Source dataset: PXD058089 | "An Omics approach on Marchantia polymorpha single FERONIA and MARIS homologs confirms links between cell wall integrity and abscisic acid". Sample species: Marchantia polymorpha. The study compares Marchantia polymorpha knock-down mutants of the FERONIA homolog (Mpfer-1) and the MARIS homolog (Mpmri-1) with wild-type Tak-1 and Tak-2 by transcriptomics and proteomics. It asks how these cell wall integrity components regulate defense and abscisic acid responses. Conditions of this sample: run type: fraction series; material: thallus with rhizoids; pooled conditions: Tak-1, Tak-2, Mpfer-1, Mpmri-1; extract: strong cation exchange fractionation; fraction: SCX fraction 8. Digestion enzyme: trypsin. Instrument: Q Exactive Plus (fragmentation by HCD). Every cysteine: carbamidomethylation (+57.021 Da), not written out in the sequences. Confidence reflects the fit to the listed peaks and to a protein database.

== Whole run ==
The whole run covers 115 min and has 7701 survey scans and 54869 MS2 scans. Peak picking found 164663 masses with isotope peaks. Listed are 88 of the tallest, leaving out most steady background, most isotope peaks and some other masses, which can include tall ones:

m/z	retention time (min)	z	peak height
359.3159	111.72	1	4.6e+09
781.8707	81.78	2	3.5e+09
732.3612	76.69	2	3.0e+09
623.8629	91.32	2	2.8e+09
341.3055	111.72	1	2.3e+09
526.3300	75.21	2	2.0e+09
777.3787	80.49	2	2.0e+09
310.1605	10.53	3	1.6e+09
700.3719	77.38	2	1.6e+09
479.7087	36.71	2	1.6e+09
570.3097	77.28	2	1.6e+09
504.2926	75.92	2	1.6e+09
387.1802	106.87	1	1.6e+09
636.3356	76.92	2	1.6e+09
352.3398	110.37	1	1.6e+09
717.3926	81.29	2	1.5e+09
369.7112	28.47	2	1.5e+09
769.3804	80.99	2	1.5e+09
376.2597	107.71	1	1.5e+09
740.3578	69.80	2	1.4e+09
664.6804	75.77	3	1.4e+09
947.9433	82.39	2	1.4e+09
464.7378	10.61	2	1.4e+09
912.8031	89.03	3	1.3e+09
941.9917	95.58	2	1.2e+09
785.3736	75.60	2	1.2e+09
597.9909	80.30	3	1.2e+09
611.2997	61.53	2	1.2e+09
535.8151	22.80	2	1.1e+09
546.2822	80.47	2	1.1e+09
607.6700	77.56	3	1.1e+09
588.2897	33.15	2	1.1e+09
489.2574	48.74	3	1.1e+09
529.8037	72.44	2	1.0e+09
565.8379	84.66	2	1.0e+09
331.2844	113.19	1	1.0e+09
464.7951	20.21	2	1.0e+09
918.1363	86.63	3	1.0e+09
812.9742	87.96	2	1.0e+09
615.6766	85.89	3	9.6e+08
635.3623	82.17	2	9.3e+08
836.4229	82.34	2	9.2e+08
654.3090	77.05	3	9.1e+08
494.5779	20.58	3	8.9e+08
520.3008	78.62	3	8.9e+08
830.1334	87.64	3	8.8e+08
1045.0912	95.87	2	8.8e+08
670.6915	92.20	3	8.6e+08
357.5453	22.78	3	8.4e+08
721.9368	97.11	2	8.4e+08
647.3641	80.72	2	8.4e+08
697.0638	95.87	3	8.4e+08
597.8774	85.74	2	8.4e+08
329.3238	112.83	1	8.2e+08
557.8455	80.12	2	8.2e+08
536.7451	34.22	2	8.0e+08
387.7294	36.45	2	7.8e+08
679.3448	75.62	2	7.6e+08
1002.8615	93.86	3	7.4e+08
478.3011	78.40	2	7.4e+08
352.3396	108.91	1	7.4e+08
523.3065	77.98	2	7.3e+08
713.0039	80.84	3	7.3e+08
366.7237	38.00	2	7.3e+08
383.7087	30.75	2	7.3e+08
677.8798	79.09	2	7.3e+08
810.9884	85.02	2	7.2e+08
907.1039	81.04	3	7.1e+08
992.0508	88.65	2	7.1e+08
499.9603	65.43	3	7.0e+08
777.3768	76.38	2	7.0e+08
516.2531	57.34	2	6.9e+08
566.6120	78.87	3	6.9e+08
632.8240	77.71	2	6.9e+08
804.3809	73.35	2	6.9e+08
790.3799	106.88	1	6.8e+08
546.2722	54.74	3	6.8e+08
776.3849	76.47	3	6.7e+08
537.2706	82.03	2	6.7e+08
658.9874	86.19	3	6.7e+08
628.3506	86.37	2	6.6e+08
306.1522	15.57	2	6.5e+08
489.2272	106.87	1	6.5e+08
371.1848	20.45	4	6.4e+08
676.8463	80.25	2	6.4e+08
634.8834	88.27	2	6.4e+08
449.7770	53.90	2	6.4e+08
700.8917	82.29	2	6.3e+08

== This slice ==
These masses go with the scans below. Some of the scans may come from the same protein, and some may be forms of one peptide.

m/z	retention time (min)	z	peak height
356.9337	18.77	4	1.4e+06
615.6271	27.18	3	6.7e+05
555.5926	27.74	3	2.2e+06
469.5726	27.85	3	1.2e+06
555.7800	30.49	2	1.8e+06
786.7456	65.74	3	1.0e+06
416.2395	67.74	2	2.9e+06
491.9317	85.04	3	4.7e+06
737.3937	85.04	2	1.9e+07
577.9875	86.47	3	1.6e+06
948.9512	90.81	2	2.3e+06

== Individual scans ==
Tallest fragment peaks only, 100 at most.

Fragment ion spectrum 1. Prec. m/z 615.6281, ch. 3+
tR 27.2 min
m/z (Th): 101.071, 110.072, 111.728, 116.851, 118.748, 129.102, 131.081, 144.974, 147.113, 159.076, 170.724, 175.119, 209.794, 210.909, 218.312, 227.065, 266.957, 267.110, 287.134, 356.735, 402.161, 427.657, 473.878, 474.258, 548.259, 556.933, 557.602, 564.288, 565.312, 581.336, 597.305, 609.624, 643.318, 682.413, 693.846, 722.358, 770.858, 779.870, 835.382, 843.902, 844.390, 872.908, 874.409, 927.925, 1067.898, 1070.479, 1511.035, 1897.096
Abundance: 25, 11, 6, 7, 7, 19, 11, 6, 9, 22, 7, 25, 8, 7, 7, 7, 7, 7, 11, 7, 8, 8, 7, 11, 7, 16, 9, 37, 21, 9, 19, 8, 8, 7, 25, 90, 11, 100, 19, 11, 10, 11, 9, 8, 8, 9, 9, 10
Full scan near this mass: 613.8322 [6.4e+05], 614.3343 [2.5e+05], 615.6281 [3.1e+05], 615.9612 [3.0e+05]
Sequence: TGQDGGTTPRPSAAGGGAMR (probable)
Explained peaks: [(175.119, "y1"), (548.259, "y6"), (874.409, "y10"), (564.288, "y12^2+"), (693.846, "y15^2+"), (722.358, "y16^2+"), (779.870, "y17^2+"), (843.902, "y18^2+"), (159.076, "b2"), (287.134, "b3"), (402.161, "b4"), (770.858, "y17-H2O^2+"), (835.382, "y18-NH3^2+"), (131.081, "a2"), (609.624, "precursor-H2O^3+"), (101.071, "Imm-Q")]

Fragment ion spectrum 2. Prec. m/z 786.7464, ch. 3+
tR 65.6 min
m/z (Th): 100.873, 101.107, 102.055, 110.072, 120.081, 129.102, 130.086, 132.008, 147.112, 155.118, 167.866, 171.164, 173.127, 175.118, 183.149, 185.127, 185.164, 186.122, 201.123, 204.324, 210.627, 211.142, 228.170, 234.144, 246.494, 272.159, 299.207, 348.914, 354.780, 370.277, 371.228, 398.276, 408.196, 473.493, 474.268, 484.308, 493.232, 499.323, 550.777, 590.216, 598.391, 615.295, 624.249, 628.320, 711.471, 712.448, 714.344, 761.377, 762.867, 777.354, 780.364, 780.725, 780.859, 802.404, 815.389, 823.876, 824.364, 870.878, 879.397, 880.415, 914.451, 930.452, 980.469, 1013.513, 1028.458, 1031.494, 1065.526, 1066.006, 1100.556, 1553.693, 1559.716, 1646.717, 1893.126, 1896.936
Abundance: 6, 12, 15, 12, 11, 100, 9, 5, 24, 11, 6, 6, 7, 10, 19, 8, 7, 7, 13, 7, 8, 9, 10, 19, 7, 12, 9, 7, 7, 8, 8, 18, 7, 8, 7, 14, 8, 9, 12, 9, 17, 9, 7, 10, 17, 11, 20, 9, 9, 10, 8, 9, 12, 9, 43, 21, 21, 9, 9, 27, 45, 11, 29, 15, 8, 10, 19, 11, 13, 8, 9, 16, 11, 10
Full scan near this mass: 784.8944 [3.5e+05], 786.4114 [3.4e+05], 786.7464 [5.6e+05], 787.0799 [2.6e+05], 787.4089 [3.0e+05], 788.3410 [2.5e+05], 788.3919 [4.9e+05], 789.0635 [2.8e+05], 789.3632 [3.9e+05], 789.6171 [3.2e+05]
Sequence: KVAVTVLSGSADESVVTHDDISK picked at isotope +1 (confident)
Explained peaks: [(147.112, "y1"), (234.144, "y2"), (714.344, "y6"), (815.389, "y7"), (408.196, "y7^2+"), (914.451, "y8"), (1013.513, "y9"), (1100.556, "y10"), (550.777, "y10^2+"), (615.295, "y11^2+"), (1559.716, "y15"), (780.364, "y15^2+"), (823.876, "y16^2+"), (880.415, "y17^2+"), (980.469, "y19^2+"), (1065.526, "y21^2+"), (228.170, "b2"), (299.207, "b3"), (398.276, "b4"), (499.323, "b5"), (598.391, "b6"), (711.471, "b7"), (129.102, "y1-H2O"), (130.086, "y1-NH3"), (211.142, "b2-NH3"), (101.107, "a1"), (780.725, "precursor-NH3^3+"), (173.127, "int(VT-CO)"), (201.123, "int(VT)"), (272.159, "int(AVT)"), (371.228, "int(VAVT)"), (102.055, "Imm-E"), (110.072, "Imm-H")]

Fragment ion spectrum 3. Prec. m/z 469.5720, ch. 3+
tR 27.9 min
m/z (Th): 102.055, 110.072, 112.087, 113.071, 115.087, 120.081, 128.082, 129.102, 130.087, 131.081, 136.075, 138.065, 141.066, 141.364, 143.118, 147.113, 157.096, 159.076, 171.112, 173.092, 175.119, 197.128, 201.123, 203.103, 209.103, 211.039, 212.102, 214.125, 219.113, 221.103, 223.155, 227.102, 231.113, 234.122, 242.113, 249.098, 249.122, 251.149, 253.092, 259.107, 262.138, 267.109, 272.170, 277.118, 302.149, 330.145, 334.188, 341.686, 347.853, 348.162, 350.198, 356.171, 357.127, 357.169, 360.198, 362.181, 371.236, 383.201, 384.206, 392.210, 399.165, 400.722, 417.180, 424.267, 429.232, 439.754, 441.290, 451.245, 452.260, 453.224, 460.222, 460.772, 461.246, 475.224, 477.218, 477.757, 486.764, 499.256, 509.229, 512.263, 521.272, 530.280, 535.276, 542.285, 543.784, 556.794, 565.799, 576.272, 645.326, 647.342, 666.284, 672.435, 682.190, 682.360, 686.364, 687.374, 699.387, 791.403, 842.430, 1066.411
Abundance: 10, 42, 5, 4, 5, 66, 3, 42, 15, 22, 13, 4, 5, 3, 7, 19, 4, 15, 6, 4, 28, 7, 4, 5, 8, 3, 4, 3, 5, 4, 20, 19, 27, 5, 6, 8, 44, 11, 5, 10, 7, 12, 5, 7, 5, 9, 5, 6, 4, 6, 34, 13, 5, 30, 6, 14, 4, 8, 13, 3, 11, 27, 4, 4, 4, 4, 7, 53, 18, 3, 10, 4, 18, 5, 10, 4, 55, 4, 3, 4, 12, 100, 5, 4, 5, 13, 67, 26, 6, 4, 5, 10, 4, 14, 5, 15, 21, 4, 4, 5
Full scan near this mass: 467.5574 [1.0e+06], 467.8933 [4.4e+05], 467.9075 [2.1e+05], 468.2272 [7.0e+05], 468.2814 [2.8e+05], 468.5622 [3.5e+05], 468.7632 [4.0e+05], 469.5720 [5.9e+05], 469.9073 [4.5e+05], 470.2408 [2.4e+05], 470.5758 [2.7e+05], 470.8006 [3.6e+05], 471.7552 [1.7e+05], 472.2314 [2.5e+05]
Sequence: EFASATTPSSRPR (confident)
Explained peaks: [(175.119, "y1"), (272.170, "y2"), (699.387, "y6"), (350.198, "y6^2+"), (400.722, "y7^2+"), (451.245, "y8^2+"), (486.764, "y9^2+"), (530.280, "y10^2+"), (565.799, "y11^2+"), (277.118, "b2"), (682.360, "y6-NH3"), (341.686, "y6-NH3^2+"), (392.210, "y7-NH3^2+"), (477.757, "y9-H2O^2+"), (521.272, "y10-H2O^2+"), (556.794, "y11-H2O^2+"), (259.107, "b2-H2O"), (330.145, "b3-H2O"), (417.180, "b4-H2O"), (102.055, "a1"), (249.122, "a2"), (131.081, "int(AS-CO)"), (141.066, "int(AS-H2O)"), (159.076, "int(AS)"), (173.092, "int(AT)"), (203.103, "int(TT)"), (219.113, "int(FA)"), (112.087, "Imm-R-NH3"), (120.081, "Imm-F")]

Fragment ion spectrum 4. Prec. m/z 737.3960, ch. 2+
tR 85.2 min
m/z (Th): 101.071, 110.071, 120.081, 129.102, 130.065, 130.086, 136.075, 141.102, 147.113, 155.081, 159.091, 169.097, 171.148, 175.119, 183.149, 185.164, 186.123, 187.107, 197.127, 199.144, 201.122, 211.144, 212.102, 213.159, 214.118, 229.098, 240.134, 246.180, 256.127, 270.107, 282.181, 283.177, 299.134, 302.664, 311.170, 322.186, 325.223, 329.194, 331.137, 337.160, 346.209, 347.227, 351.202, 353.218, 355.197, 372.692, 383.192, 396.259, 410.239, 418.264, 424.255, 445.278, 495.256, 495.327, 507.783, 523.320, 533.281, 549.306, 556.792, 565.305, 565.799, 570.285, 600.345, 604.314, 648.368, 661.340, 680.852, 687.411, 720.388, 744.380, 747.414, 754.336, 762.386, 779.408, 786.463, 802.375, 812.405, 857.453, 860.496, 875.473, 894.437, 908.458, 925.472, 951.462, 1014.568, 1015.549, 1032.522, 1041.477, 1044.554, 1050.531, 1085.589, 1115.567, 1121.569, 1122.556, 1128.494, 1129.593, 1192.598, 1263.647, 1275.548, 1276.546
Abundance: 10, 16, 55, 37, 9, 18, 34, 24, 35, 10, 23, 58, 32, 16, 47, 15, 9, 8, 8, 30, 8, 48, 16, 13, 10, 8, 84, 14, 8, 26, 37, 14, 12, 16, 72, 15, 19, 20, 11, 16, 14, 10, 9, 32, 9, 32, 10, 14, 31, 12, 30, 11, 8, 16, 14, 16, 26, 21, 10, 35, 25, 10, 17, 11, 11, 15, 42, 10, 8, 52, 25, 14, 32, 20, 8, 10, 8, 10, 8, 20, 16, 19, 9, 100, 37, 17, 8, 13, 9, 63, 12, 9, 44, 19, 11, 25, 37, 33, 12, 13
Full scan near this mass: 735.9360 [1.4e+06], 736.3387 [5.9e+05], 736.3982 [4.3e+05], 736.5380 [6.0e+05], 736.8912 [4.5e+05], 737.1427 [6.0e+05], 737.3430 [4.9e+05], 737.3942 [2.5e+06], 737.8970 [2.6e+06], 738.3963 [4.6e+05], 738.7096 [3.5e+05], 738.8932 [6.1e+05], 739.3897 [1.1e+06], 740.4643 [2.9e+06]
Sequence: LPAAAVGDMVMATVK (confident)
Explained peaks: [(147.113, "y1"), (246.180, "y2"), (347.227, "y3"), (418.264, "y4"), (549.306, "y5"), (648.368, "y6"), (779.408, "y7"), (894.437, "y8"), (951.462, "y9"), (1050.531, "y10"), (1121.569, "y11"), (1192.598, "y12"), (1263.647, "y13"), (680.852, "y14^2+"), (211.144, "b2"), (282.181, "b3"), (353.218, "b4"), (424.255, "b5"), (523.320, "b6"), (925.472, "b10"), (129.102, "y1-H2O"), (130.086, "y1-NH3"), (762.386, "y7-NH3"), (1032.522, "y10-H2O"), (183.149, "a2"), (325.223, "a4"), (396.259, "a5"), (495.327, "a6"), (214.118, "int(AAA)"), (240.134, "int(PAA)"), (311.170, "int(PAAA)"), (410.239, "int(PAAAV)")]

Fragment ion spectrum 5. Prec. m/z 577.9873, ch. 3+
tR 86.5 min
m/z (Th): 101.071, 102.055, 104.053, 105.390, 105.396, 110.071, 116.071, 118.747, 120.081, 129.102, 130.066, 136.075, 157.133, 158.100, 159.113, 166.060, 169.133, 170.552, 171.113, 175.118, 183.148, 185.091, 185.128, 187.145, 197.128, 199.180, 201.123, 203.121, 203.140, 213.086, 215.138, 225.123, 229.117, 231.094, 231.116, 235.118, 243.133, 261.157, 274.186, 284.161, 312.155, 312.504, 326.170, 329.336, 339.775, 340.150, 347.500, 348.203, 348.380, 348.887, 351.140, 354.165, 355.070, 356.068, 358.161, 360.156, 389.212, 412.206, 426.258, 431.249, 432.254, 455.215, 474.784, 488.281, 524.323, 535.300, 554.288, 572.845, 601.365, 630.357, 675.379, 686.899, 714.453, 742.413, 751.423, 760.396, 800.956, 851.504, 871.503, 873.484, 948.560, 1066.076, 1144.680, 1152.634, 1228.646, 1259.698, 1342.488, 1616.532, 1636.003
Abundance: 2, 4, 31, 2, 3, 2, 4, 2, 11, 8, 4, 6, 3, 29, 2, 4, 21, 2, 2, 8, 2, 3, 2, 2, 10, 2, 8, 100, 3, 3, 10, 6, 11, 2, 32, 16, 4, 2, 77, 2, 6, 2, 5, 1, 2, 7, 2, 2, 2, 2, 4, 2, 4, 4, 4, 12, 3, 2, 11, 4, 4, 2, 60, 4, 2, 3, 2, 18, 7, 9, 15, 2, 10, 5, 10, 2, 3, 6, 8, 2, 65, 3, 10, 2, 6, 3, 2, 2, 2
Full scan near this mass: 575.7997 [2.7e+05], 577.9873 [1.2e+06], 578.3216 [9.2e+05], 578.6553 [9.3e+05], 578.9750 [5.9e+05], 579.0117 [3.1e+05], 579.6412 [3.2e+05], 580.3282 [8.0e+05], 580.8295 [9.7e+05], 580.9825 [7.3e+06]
Sequence: MVELDPVPHLLVDVR (confident)
Explained peaks: [(175.118, "y1"), (274.186, "y2"), (389.212, "y3"), (488.281, "y4"), (601.365, "y5"), (714.453, "y6"), (851.504, "y7"), (426.258, "y7^2+"), (948.560, "y8"), (474.784, "y8^2+"), (524.323, "y9^2+"), (1144.680, "y10"), (572.845, "y10^2+"), (1259.698, "y11"), (630.357, "y11^2+"), (686.899, "y12^2+"), (751.423, "y13^2+"), (800.956, "y14^2+"), (231.116, "b2"), (360.156, "b3"), (742.413, "y13-H2O^2+"), (203.121, "a2"), (169.133, "int(PV-CO)"), (185.091, "int(DP-CO)"), (197.128, "int(PV)"), (201.123, "int(VE-CO)"), (213.086, "int(DP)"), (215.138, "int(EL-CO)"), (225.123, "int(EL-H2O)"), (229.117, "int(VE)"), (235.118, "int(PH)"), (243.133, "int(EL)"), (312.155, "int(DPV)"), (326.170, "int(LDP)"), (340.150, "int(ELD-H2O)"), (348.203, "int(PHL)"), (358.161, "int(ELD)"), (455.215, "int(ELDP)"), (675.379, "int(PHLLVD)"), (102.055, "Imm-E"), (104.053, "Imm-M"), (110.071, "Imm-H")]

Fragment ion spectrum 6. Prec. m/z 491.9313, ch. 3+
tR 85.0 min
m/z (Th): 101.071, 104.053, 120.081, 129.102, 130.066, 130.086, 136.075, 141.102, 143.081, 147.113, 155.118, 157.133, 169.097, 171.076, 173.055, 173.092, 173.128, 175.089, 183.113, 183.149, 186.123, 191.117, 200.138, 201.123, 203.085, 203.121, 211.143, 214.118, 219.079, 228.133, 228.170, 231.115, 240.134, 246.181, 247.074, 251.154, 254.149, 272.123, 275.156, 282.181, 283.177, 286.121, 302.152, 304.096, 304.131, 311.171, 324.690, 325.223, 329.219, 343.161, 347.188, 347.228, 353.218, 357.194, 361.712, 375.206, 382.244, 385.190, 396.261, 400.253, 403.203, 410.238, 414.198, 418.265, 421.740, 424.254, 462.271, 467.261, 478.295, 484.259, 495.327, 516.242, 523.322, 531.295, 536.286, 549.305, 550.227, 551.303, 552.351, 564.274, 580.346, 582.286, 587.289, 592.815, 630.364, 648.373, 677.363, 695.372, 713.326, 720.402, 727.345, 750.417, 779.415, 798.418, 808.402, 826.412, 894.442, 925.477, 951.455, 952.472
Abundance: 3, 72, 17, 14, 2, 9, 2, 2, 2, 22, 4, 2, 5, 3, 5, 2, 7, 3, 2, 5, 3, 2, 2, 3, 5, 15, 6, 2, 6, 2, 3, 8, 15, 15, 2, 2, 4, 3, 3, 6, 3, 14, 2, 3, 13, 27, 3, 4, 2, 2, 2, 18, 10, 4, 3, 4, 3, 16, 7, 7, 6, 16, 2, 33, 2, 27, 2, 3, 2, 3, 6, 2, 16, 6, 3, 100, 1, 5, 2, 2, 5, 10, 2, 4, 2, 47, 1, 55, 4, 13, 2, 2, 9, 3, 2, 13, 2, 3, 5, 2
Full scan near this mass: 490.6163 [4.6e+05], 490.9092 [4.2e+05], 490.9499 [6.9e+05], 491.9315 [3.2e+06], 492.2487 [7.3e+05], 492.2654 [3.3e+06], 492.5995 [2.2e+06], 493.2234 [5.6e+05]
The same neutral mass as scan 4, in a different charge state and at about the same time. Shared peaks include scan 4's y2, y3, y4, y5, y6, y7, y8 and y9.
Sequence: LPAAAVGDMVMATVK (confident)
Explained peaks: [(147.113, "y1"), (246.181, "y2"), (347.228, "y3"), (418.265, "y4"), (549.305, "y5"), (275.156, "y5^2+"), (648.373, "y6"), (324.690, "y6^2+"), (779.415, "y7"), (894.442, "y8"), (951.455, "y9"), (211.143, "b2"), (282.181, "b3"), (353.218, "b4"), (424.254, "b5"), (523.322, "b6"), (580.346, "b7"), (695.372, "b8"), (826.412, "b9"), (925.477, "b10"), (129.102, "y1-H2O"), (130.086, "y1-NH3"), (228.170, "y2-H2O"), (329.219, "y3-H2O"), (400.253, "y4-H2O"), (201.123, "y4-NH3^2+"), (531.295, "y5-H2O"), (630.364, "y6-H2O"), (677.363, "b8-H2O"), (808.402, "b9-H2O"), (183.149, "a2"), (325.223, "a4"), (396.261, "a5"), (495.327, "a6"), (552.351, "a7"), (798.418, "a9"), (141.102, "int(PA-CO)"), (143.081, "int(AA)"), (169.097, "int(PA)"), (173.055, "int(GD)"), (173.092, "int(AT)"), (175.089, "int(MA-CO)"), (203.085, "int(MA)"), (203.121, "int(MV-CO)"), (214.118, "int(AAA)"), (219.079, "int(DM-CO)"), (228.133, "int(AVG)"), (231.115, "int(MV)"), (240.134, "int(PAA)"), (247.074, "int(DM)"), (272.123, "int(VGD)"), (286.121, "int(MAT-H2O)"), (302.152, "int(VMA)"), (304.096, "int(GDM)"), (304.131, "int(MAT)"), (311.171, "int(PAAA)"), (343.161, "int(AVGD)"), (403.203, "int(VMAT)"), (410.238, "int(PAAAV)"), (467.261, "int(PAAAVG)"), (104.053, "Imm-M")]

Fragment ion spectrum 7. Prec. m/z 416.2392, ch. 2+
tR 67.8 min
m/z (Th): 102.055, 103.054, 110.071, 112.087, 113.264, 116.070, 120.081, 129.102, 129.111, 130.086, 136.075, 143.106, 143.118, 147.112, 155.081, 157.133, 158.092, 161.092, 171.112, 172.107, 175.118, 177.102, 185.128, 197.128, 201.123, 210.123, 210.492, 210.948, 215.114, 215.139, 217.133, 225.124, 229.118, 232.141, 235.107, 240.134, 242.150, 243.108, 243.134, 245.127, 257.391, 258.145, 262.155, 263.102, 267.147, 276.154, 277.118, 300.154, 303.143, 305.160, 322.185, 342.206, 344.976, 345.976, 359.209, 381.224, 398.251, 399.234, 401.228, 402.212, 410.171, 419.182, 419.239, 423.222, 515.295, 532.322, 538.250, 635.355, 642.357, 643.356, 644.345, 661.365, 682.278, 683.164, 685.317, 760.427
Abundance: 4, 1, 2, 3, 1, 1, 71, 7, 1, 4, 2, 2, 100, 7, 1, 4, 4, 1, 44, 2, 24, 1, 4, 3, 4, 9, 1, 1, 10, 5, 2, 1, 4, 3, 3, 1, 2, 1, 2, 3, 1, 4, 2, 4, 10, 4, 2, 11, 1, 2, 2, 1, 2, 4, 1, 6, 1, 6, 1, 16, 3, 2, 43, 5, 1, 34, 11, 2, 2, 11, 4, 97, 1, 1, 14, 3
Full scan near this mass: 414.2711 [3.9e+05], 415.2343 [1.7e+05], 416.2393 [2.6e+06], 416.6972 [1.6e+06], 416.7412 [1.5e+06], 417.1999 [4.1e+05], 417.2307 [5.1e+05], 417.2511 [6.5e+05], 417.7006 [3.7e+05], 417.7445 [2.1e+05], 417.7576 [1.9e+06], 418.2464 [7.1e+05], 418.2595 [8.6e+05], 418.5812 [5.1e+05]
Sequence: AVELPFR (confident)
Explained peaks: [(175.118, "y1"), (322.185, "y2"), (419.239, "y3"), (532.322, "y4"), (661.365, "y5"), (760.427, "y6"), (171.112, "b2"), (300.154, "b3"), (158.092, "y1-NH3"), (305.160, "y2-NH3"), (401.228, "y3-H2O"), (402.212, "y3-NH3"), (515.295, "y4-NH3"), (643.356, "y5-H2O"), (143.118, "a2"), (201.123, "int(VE-CO)"), (215.139, "int(EL-CO)"), (217.133, "int(PF-CO)"), (225.124, "int(EL-H2O)"), (229.118, "int(VE)"), (243.134, "int(EL)"), (245.127, "int(PF)"), (102.055, "Imm-E"), (112.087, "Imm-R-NH3"), (120.081, "Imm-F")]

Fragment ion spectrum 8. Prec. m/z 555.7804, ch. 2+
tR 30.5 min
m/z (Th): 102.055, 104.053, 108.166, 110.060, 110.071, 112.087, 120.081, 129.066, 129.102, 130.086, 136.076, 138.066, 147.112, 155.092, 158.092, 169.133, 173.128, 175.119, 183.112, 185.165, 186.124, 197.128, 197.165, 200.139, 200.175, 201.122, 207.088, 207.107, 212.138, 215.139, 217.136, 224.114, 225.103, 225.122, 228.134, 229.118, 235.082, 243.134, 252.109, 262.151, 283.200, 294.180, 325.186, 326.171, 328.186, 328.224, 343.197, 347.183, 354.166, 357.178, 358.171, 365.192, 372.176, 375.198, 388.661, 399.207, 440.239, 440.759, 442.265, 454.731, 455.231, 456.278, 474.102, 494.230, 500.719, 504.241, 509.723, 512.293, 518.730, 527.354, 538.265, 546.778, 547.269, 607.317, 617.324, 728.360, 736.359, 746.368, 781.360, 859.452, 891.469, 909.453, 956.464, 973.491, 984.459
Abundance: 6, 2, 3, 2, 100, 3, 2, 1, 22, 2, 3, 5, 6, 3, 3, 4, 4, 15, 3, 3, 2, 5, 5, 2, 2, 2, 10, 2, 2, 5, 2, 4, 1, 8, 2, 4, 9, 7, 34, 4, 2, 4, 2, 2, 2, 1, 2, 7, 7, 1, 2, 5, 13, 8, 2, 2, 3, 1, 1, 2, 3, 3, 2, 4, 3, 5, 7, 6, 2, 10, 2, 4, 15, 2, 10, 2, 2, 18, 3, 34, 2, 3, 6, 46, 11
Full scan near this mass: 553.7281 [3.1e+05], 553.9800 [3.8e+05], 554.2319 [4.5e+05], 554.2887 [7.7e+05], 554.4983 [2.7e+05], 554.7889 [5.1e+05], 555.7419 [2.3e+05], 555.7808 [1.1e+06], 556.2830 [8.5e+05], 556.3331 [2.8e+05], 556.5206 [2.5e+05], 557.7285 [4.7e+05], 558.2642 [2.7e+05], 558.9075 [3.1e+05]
Sequence: HNLELEAER (confident)
Explained peaks: [(175.119, "y1"), (375.198, "y3"), (504.241, "y4"), (617.324, "y5"), (746.368, "y6"), (859.452, "y7"), (973.491, "y8"), (252.109, "b2"), (365.192, "b3"), (494.230, "b4"), (607.317, "b5"), (736.359, "b6"), (158.092, "y1-NH3"), (358.171, "y3-NH3"), (728.360, "y6-H2O"), (956.464, "y8-NH3"), (235.082, "b2-NH3"), (347.183, "b3-H2O"), (224.114, "a2"), (546.778, "precursor-H2O^2+"), (547.269, "precursor-NH3^2+"), (200.139, "int(NL-CO)"), (215.139, "int(LE-CO)"), (225.122, "int(LE-H2O)"), (228.134, "int(NL)"), (243.134, "int(LE)"), (354.166, "int(ELE-H2O)"), (357.178, "int(NLE)"), (372.176, "int(ELE)"), (102.055, "Imm-E"), (110.071, "Imm-H"), (112.087, "Imm-R-NH3")]

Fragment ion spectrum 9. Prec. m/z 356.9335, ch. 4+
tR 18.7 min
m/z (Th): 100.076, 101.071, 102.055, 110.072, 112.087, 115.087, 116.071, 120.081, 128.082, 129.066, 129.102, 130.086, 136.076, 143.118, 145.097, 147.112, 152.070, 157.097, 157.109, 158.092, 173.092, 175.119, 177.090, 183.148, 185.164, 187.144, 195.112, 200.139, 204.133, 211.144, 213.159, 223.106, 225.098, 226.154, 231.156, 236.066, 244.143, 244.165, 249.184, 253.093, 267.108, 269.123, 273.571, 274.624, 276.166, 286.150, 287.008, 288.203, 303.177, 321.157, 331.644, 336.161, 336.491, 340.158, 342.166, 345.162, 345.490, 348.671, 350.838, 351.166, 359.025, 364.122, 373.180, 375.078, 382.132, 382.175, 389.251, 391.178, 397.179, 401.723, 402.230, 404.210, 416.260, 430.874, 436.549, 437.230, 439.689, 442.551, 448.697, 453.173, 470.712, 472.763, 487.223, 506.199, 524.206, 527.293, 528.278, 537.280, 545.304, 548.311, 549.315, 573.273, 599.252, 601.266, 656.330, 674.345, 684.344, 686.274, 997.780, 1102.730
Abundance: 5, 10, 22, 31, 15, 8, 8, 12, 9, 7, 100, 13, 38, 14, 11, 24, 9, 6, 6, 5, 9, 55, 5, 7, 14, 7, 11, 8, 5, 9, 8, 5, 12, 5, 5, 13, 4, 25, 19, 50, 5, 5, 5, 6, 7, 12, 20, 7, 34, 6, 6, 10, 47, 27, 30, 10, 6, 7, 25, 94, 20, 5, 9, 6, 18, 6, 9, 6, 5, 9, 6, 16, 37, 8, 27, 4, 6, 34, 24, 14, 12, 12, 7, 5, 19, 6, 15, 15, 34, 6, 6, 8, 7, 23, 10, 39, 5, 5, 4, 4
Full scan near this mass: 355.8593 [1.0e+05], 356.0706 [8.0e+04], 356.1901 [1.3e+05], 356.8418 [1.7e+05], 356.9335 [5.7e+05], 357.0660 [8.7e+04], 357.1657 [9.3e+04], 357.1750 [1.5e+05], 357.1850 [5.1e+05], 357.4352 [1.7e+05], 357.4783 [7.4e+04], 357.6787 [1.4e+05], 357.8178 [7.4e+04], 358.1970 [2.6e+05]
Sequence: VDHEAAKEELQR (confident)
Explained peaks: [(175.119, "y1"), (303.177, "y2"), (416.260, "y3"), (545.304, "y4"), (674.345, "y5"), (401.723, "y6^2+"), (472.763, "y8^2+"), (537.280, "y9^2+"), (404.210, "y10^3+"), (442.551, "y11^3+"), (157.109, "y1-H2O"), (158.092, "y1-NH3"), (286.150, "y2-NH3"), (527.293, "y4-H2O"), (528.278, "y4-NH3"), (656.330, "y5-H2O"), (364.122, "int(DHE-H2O)"), (382.132, "int(DHE)"), (453.173, "int(DHEA)"), (101.071, "Imm-Q"), (102.055, "Imm-E"), (110.072, "Imm-H"), (112.087, "Imm-R-NH3")]

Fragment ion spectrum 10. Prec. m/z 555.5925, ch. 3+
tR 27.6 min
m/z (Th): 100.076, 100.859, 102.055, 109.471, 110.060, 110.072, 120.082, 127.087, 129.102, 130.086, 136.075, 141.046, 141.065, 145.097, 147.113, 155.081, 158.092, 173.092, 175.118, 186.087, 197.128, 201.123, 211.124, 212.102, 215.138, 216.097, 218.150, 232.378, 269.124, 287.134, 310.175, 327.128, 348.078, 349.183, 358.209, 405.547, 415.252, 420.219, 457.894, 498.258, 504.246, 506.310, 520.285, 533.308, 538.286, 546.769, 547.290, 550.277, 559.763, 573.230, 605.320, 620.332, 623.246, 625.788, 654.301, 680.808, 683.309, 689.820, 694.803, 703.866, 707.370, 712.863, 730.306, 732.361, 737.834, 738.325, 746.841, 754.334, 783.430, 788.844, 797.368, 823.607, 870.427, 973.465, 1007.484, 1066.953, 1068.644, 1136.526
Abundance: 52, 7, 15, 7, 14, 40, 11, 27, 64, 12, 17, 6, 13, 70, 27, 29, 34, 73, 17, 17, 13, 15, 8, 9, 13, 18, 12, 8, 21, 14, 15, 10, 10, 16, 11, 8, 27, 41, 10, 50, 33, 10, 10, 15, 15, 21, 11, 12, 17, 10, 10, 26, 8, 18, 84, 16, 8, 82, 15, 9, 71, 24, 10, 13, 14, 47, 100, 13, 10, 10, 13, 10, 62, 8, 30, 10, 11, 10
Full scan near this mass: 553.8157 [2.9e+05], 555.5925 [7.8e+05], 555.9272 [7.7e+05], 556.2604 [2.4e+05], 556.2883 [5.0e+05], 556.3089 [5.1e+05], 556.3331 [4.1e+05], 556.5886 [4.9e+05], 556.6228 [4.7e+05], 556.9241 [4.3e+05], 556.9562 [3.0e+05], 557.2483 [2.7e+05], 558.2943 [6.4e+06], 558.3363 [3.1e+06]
Sequence: ATNAGNEHYSSIASSR (confident)
Explained peaks: [(175.118, "y1"), (349.183, "y3"), (420.219, "y4"), (533.308, "y5"), (620.332, "y6"), (707.370, "y7"), (870.427, "y8"), (1007.484, "y9"), (504.246, "y9^2+"), (1136.526, "y10"), (625.788, "y11^2+"), (654.301, "y12^2+"), (689.820, "y13^2+"), (746.841, "y14^2+"), (797.368, "y15^2+"), (173.092, "b2"), (287.134, "b3"), (158.092, "y1-NH3"), (559.763, "y10-H2O^2+"), (680.808, "y13-H2O^2+"), (737.834, "y14-H2O^2+"), (738.325, "y14-NH3^2+"), (788.844, "y15-NH3^2+"), (155.081, "b2-H2O"), (269.124, "b3-H2O"), (145.097, "a2"), (186.087, "int(NA)"), (201.123, "int(SI)"), (216.097, "int(TN)"), (102.055, "Imm-E"), (110.072, "Imm-H"), (136.075, "Imm-Y")]

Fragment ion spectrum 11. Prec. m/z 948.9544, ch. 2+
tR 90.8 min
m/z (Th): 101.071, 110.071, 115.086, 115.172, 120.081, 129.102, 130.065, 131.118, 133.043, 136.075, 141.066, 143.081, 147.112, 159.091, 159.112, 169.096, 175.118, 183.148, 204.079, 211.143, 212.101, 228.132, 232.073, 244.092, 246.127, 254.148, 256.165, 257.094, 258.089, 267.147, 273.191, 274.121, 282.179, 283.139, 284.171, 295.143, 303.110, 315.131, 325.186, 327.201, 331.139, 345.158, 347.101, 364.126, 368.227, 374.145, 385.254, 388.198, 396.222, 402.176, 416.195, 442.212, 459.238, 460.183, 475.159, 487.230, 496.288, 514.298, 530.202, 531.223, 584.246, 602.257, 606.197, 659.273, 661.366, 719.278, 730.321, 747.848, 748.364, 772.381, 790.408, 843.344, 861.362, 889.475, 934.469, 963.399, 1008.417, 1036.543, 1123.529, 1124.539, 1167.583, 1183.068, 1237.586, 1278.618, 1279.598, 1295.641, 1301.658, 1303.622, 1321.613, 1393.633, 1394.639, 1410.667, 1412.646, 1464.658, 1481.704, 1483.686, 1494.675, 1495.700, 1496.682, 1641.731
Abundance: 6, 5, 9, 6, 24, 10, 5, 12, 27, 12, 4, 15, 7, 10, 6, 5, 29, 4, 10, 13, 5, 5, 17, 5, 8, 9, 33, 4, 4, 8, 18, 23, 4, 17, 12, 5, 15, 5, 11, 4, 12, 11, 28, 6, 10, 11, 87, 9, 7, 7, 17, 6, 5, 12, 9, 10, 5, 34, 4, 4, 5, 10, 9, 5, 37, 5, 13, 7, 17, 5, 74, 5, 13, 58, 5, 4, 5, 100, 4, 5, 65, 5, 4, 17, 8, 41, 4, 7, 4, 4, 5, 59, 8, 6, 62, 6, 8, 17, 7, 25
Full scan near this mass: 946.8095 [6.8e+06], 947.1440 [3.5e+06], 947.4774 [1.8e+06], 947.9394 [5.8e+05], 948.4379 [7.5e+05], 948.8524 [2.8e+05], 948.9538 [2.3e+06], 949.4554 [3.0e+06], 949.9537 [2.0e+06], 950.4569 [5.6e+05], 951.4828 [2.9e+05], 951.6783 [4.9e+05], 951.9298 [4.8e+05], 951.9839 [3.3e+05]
Sequence: AALCADQMFVEFEPIR (confident)
Explained peaks: [(175.118, "y1"), (385.254, "y3"), (514.298, "y4"), (661.366, "y5"), (790.408, "y6"), (889.475, "y7"), (1036.543, "y8"), (1167.583, "y9"), (1295.641, "y10"), (1410.667, "y11"), (1481.704, "y12"), (1641.731, "y13"), (143.081, "b2"), (256.165, "b3"), (416.195, "b4"), (487.230, "b5"), (602.257, "b6"), (730.321, "b7"), (861.362, "b8"), (1008.417, "b9"), (368.227, "y3-NH3"), (496.288, "y4-H2O"), (1278.618, "y10-NH3"), (1393.633, "y11-NH3"), (584.246, "b6-H2O"), (843.344, "b8-H2O"), (115.086, "a2"), (388.198, "a4"), (459.238, "a5"), (183.148, "int(PI-CO)"), (204.079, "int(CA-CO)"), (211.143, "int(PI)"), (232.073, "int(CA)"), (244.092, "int(DQ)"), (246.127, "int(LC-CO)"), (274.121, "int(LC)"), (315.131, "int(ADQ)"), (345.158, "int(ALC)"), (347.101, "int(CAD)"), (460.183, "int(LCAD)"), (475.159, "int(CADQ)"), (101.071, "Imm-Q"), (120.081, "Imm-F"), (133.043, "Imm-C(cam)"), (1394.639, "y11-NH3 isotope")]

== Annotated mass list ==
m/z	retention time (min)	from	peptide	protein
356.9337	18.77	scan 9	VDHEAAKEELQR	Rhodanese domain-containing protein (A0A176W3E2)
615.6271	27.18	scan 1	TGQDGGTTPRPSAAGGGAMR	DNA-repair protein Xrcc1 N-terminal domain-containing protein (A0AAF6BHW3)
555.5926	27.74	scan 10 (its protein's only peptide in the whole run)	ATNAGNEHYSSIASSR	Equilibrative nucleoside transporter (A0A176W2B0) (rests on one peptide)
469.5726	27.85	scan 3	EFASATTPSSRPR	DNA-repair protein Xrcc1 N-terminal domain-containing protein (A0AAF6BHW3)
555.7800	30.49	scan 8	HNLELEAER	DNA-repair protein Xrcc1 N-terminal domain-containing protein (A0AAF6BHW3)
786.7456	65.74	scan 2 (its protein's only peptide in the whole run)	KVAVTVLSGSADESVVTHDDISK picked at isotope +1	Glycosyltransferase (A0A176WDY9) (rests on one peptide)
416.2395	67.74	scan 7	AVELPFR	Rhodanese domain-containing protein (A0A176W3E2)
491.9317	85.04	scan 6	LPAAAVGDMVMATVK	60S ribosomal protein L23 (A0A176WLT4)
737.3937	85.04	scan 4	LPAAAVGDMVMATVK	60S ribosomal protein L23 (A0A176WLT4)
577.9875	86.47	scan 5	MVELDPVPHLLVDVR	Rhodanese domain-containing protein (A0A176W3E2)
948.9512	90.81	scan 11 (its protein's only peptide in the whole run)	AALCADQMFVEFEPIR	Glycosyltransferase (A0A176WDY9) (rests on one peptide)

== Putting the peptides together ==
- Scans 1, 3 and 8: 3 peptides of DNA-repair protein Xrcc1 N-terminal domain-containing protein (Mp_5g13240, A0AAF6BHW3). These scans cover residues 2058-2066, 2090-2102 and 2115-2134 of its 2257 residues.
- Scans 2 and 11: 2 peptides of Glycosyltransferase (AXG93_4510s1110, A0A176WDY9). These scans cover residues 90-105 and 469-491 of its 540 residues.
- Scans 5, 7 and 9: 3 peptides of Rhodanese domain-containing protein (AXG93_2779s1080, A0A176W3E2). These scans cover residues 194-200, 218-232 and 476-487 of its 490 residues.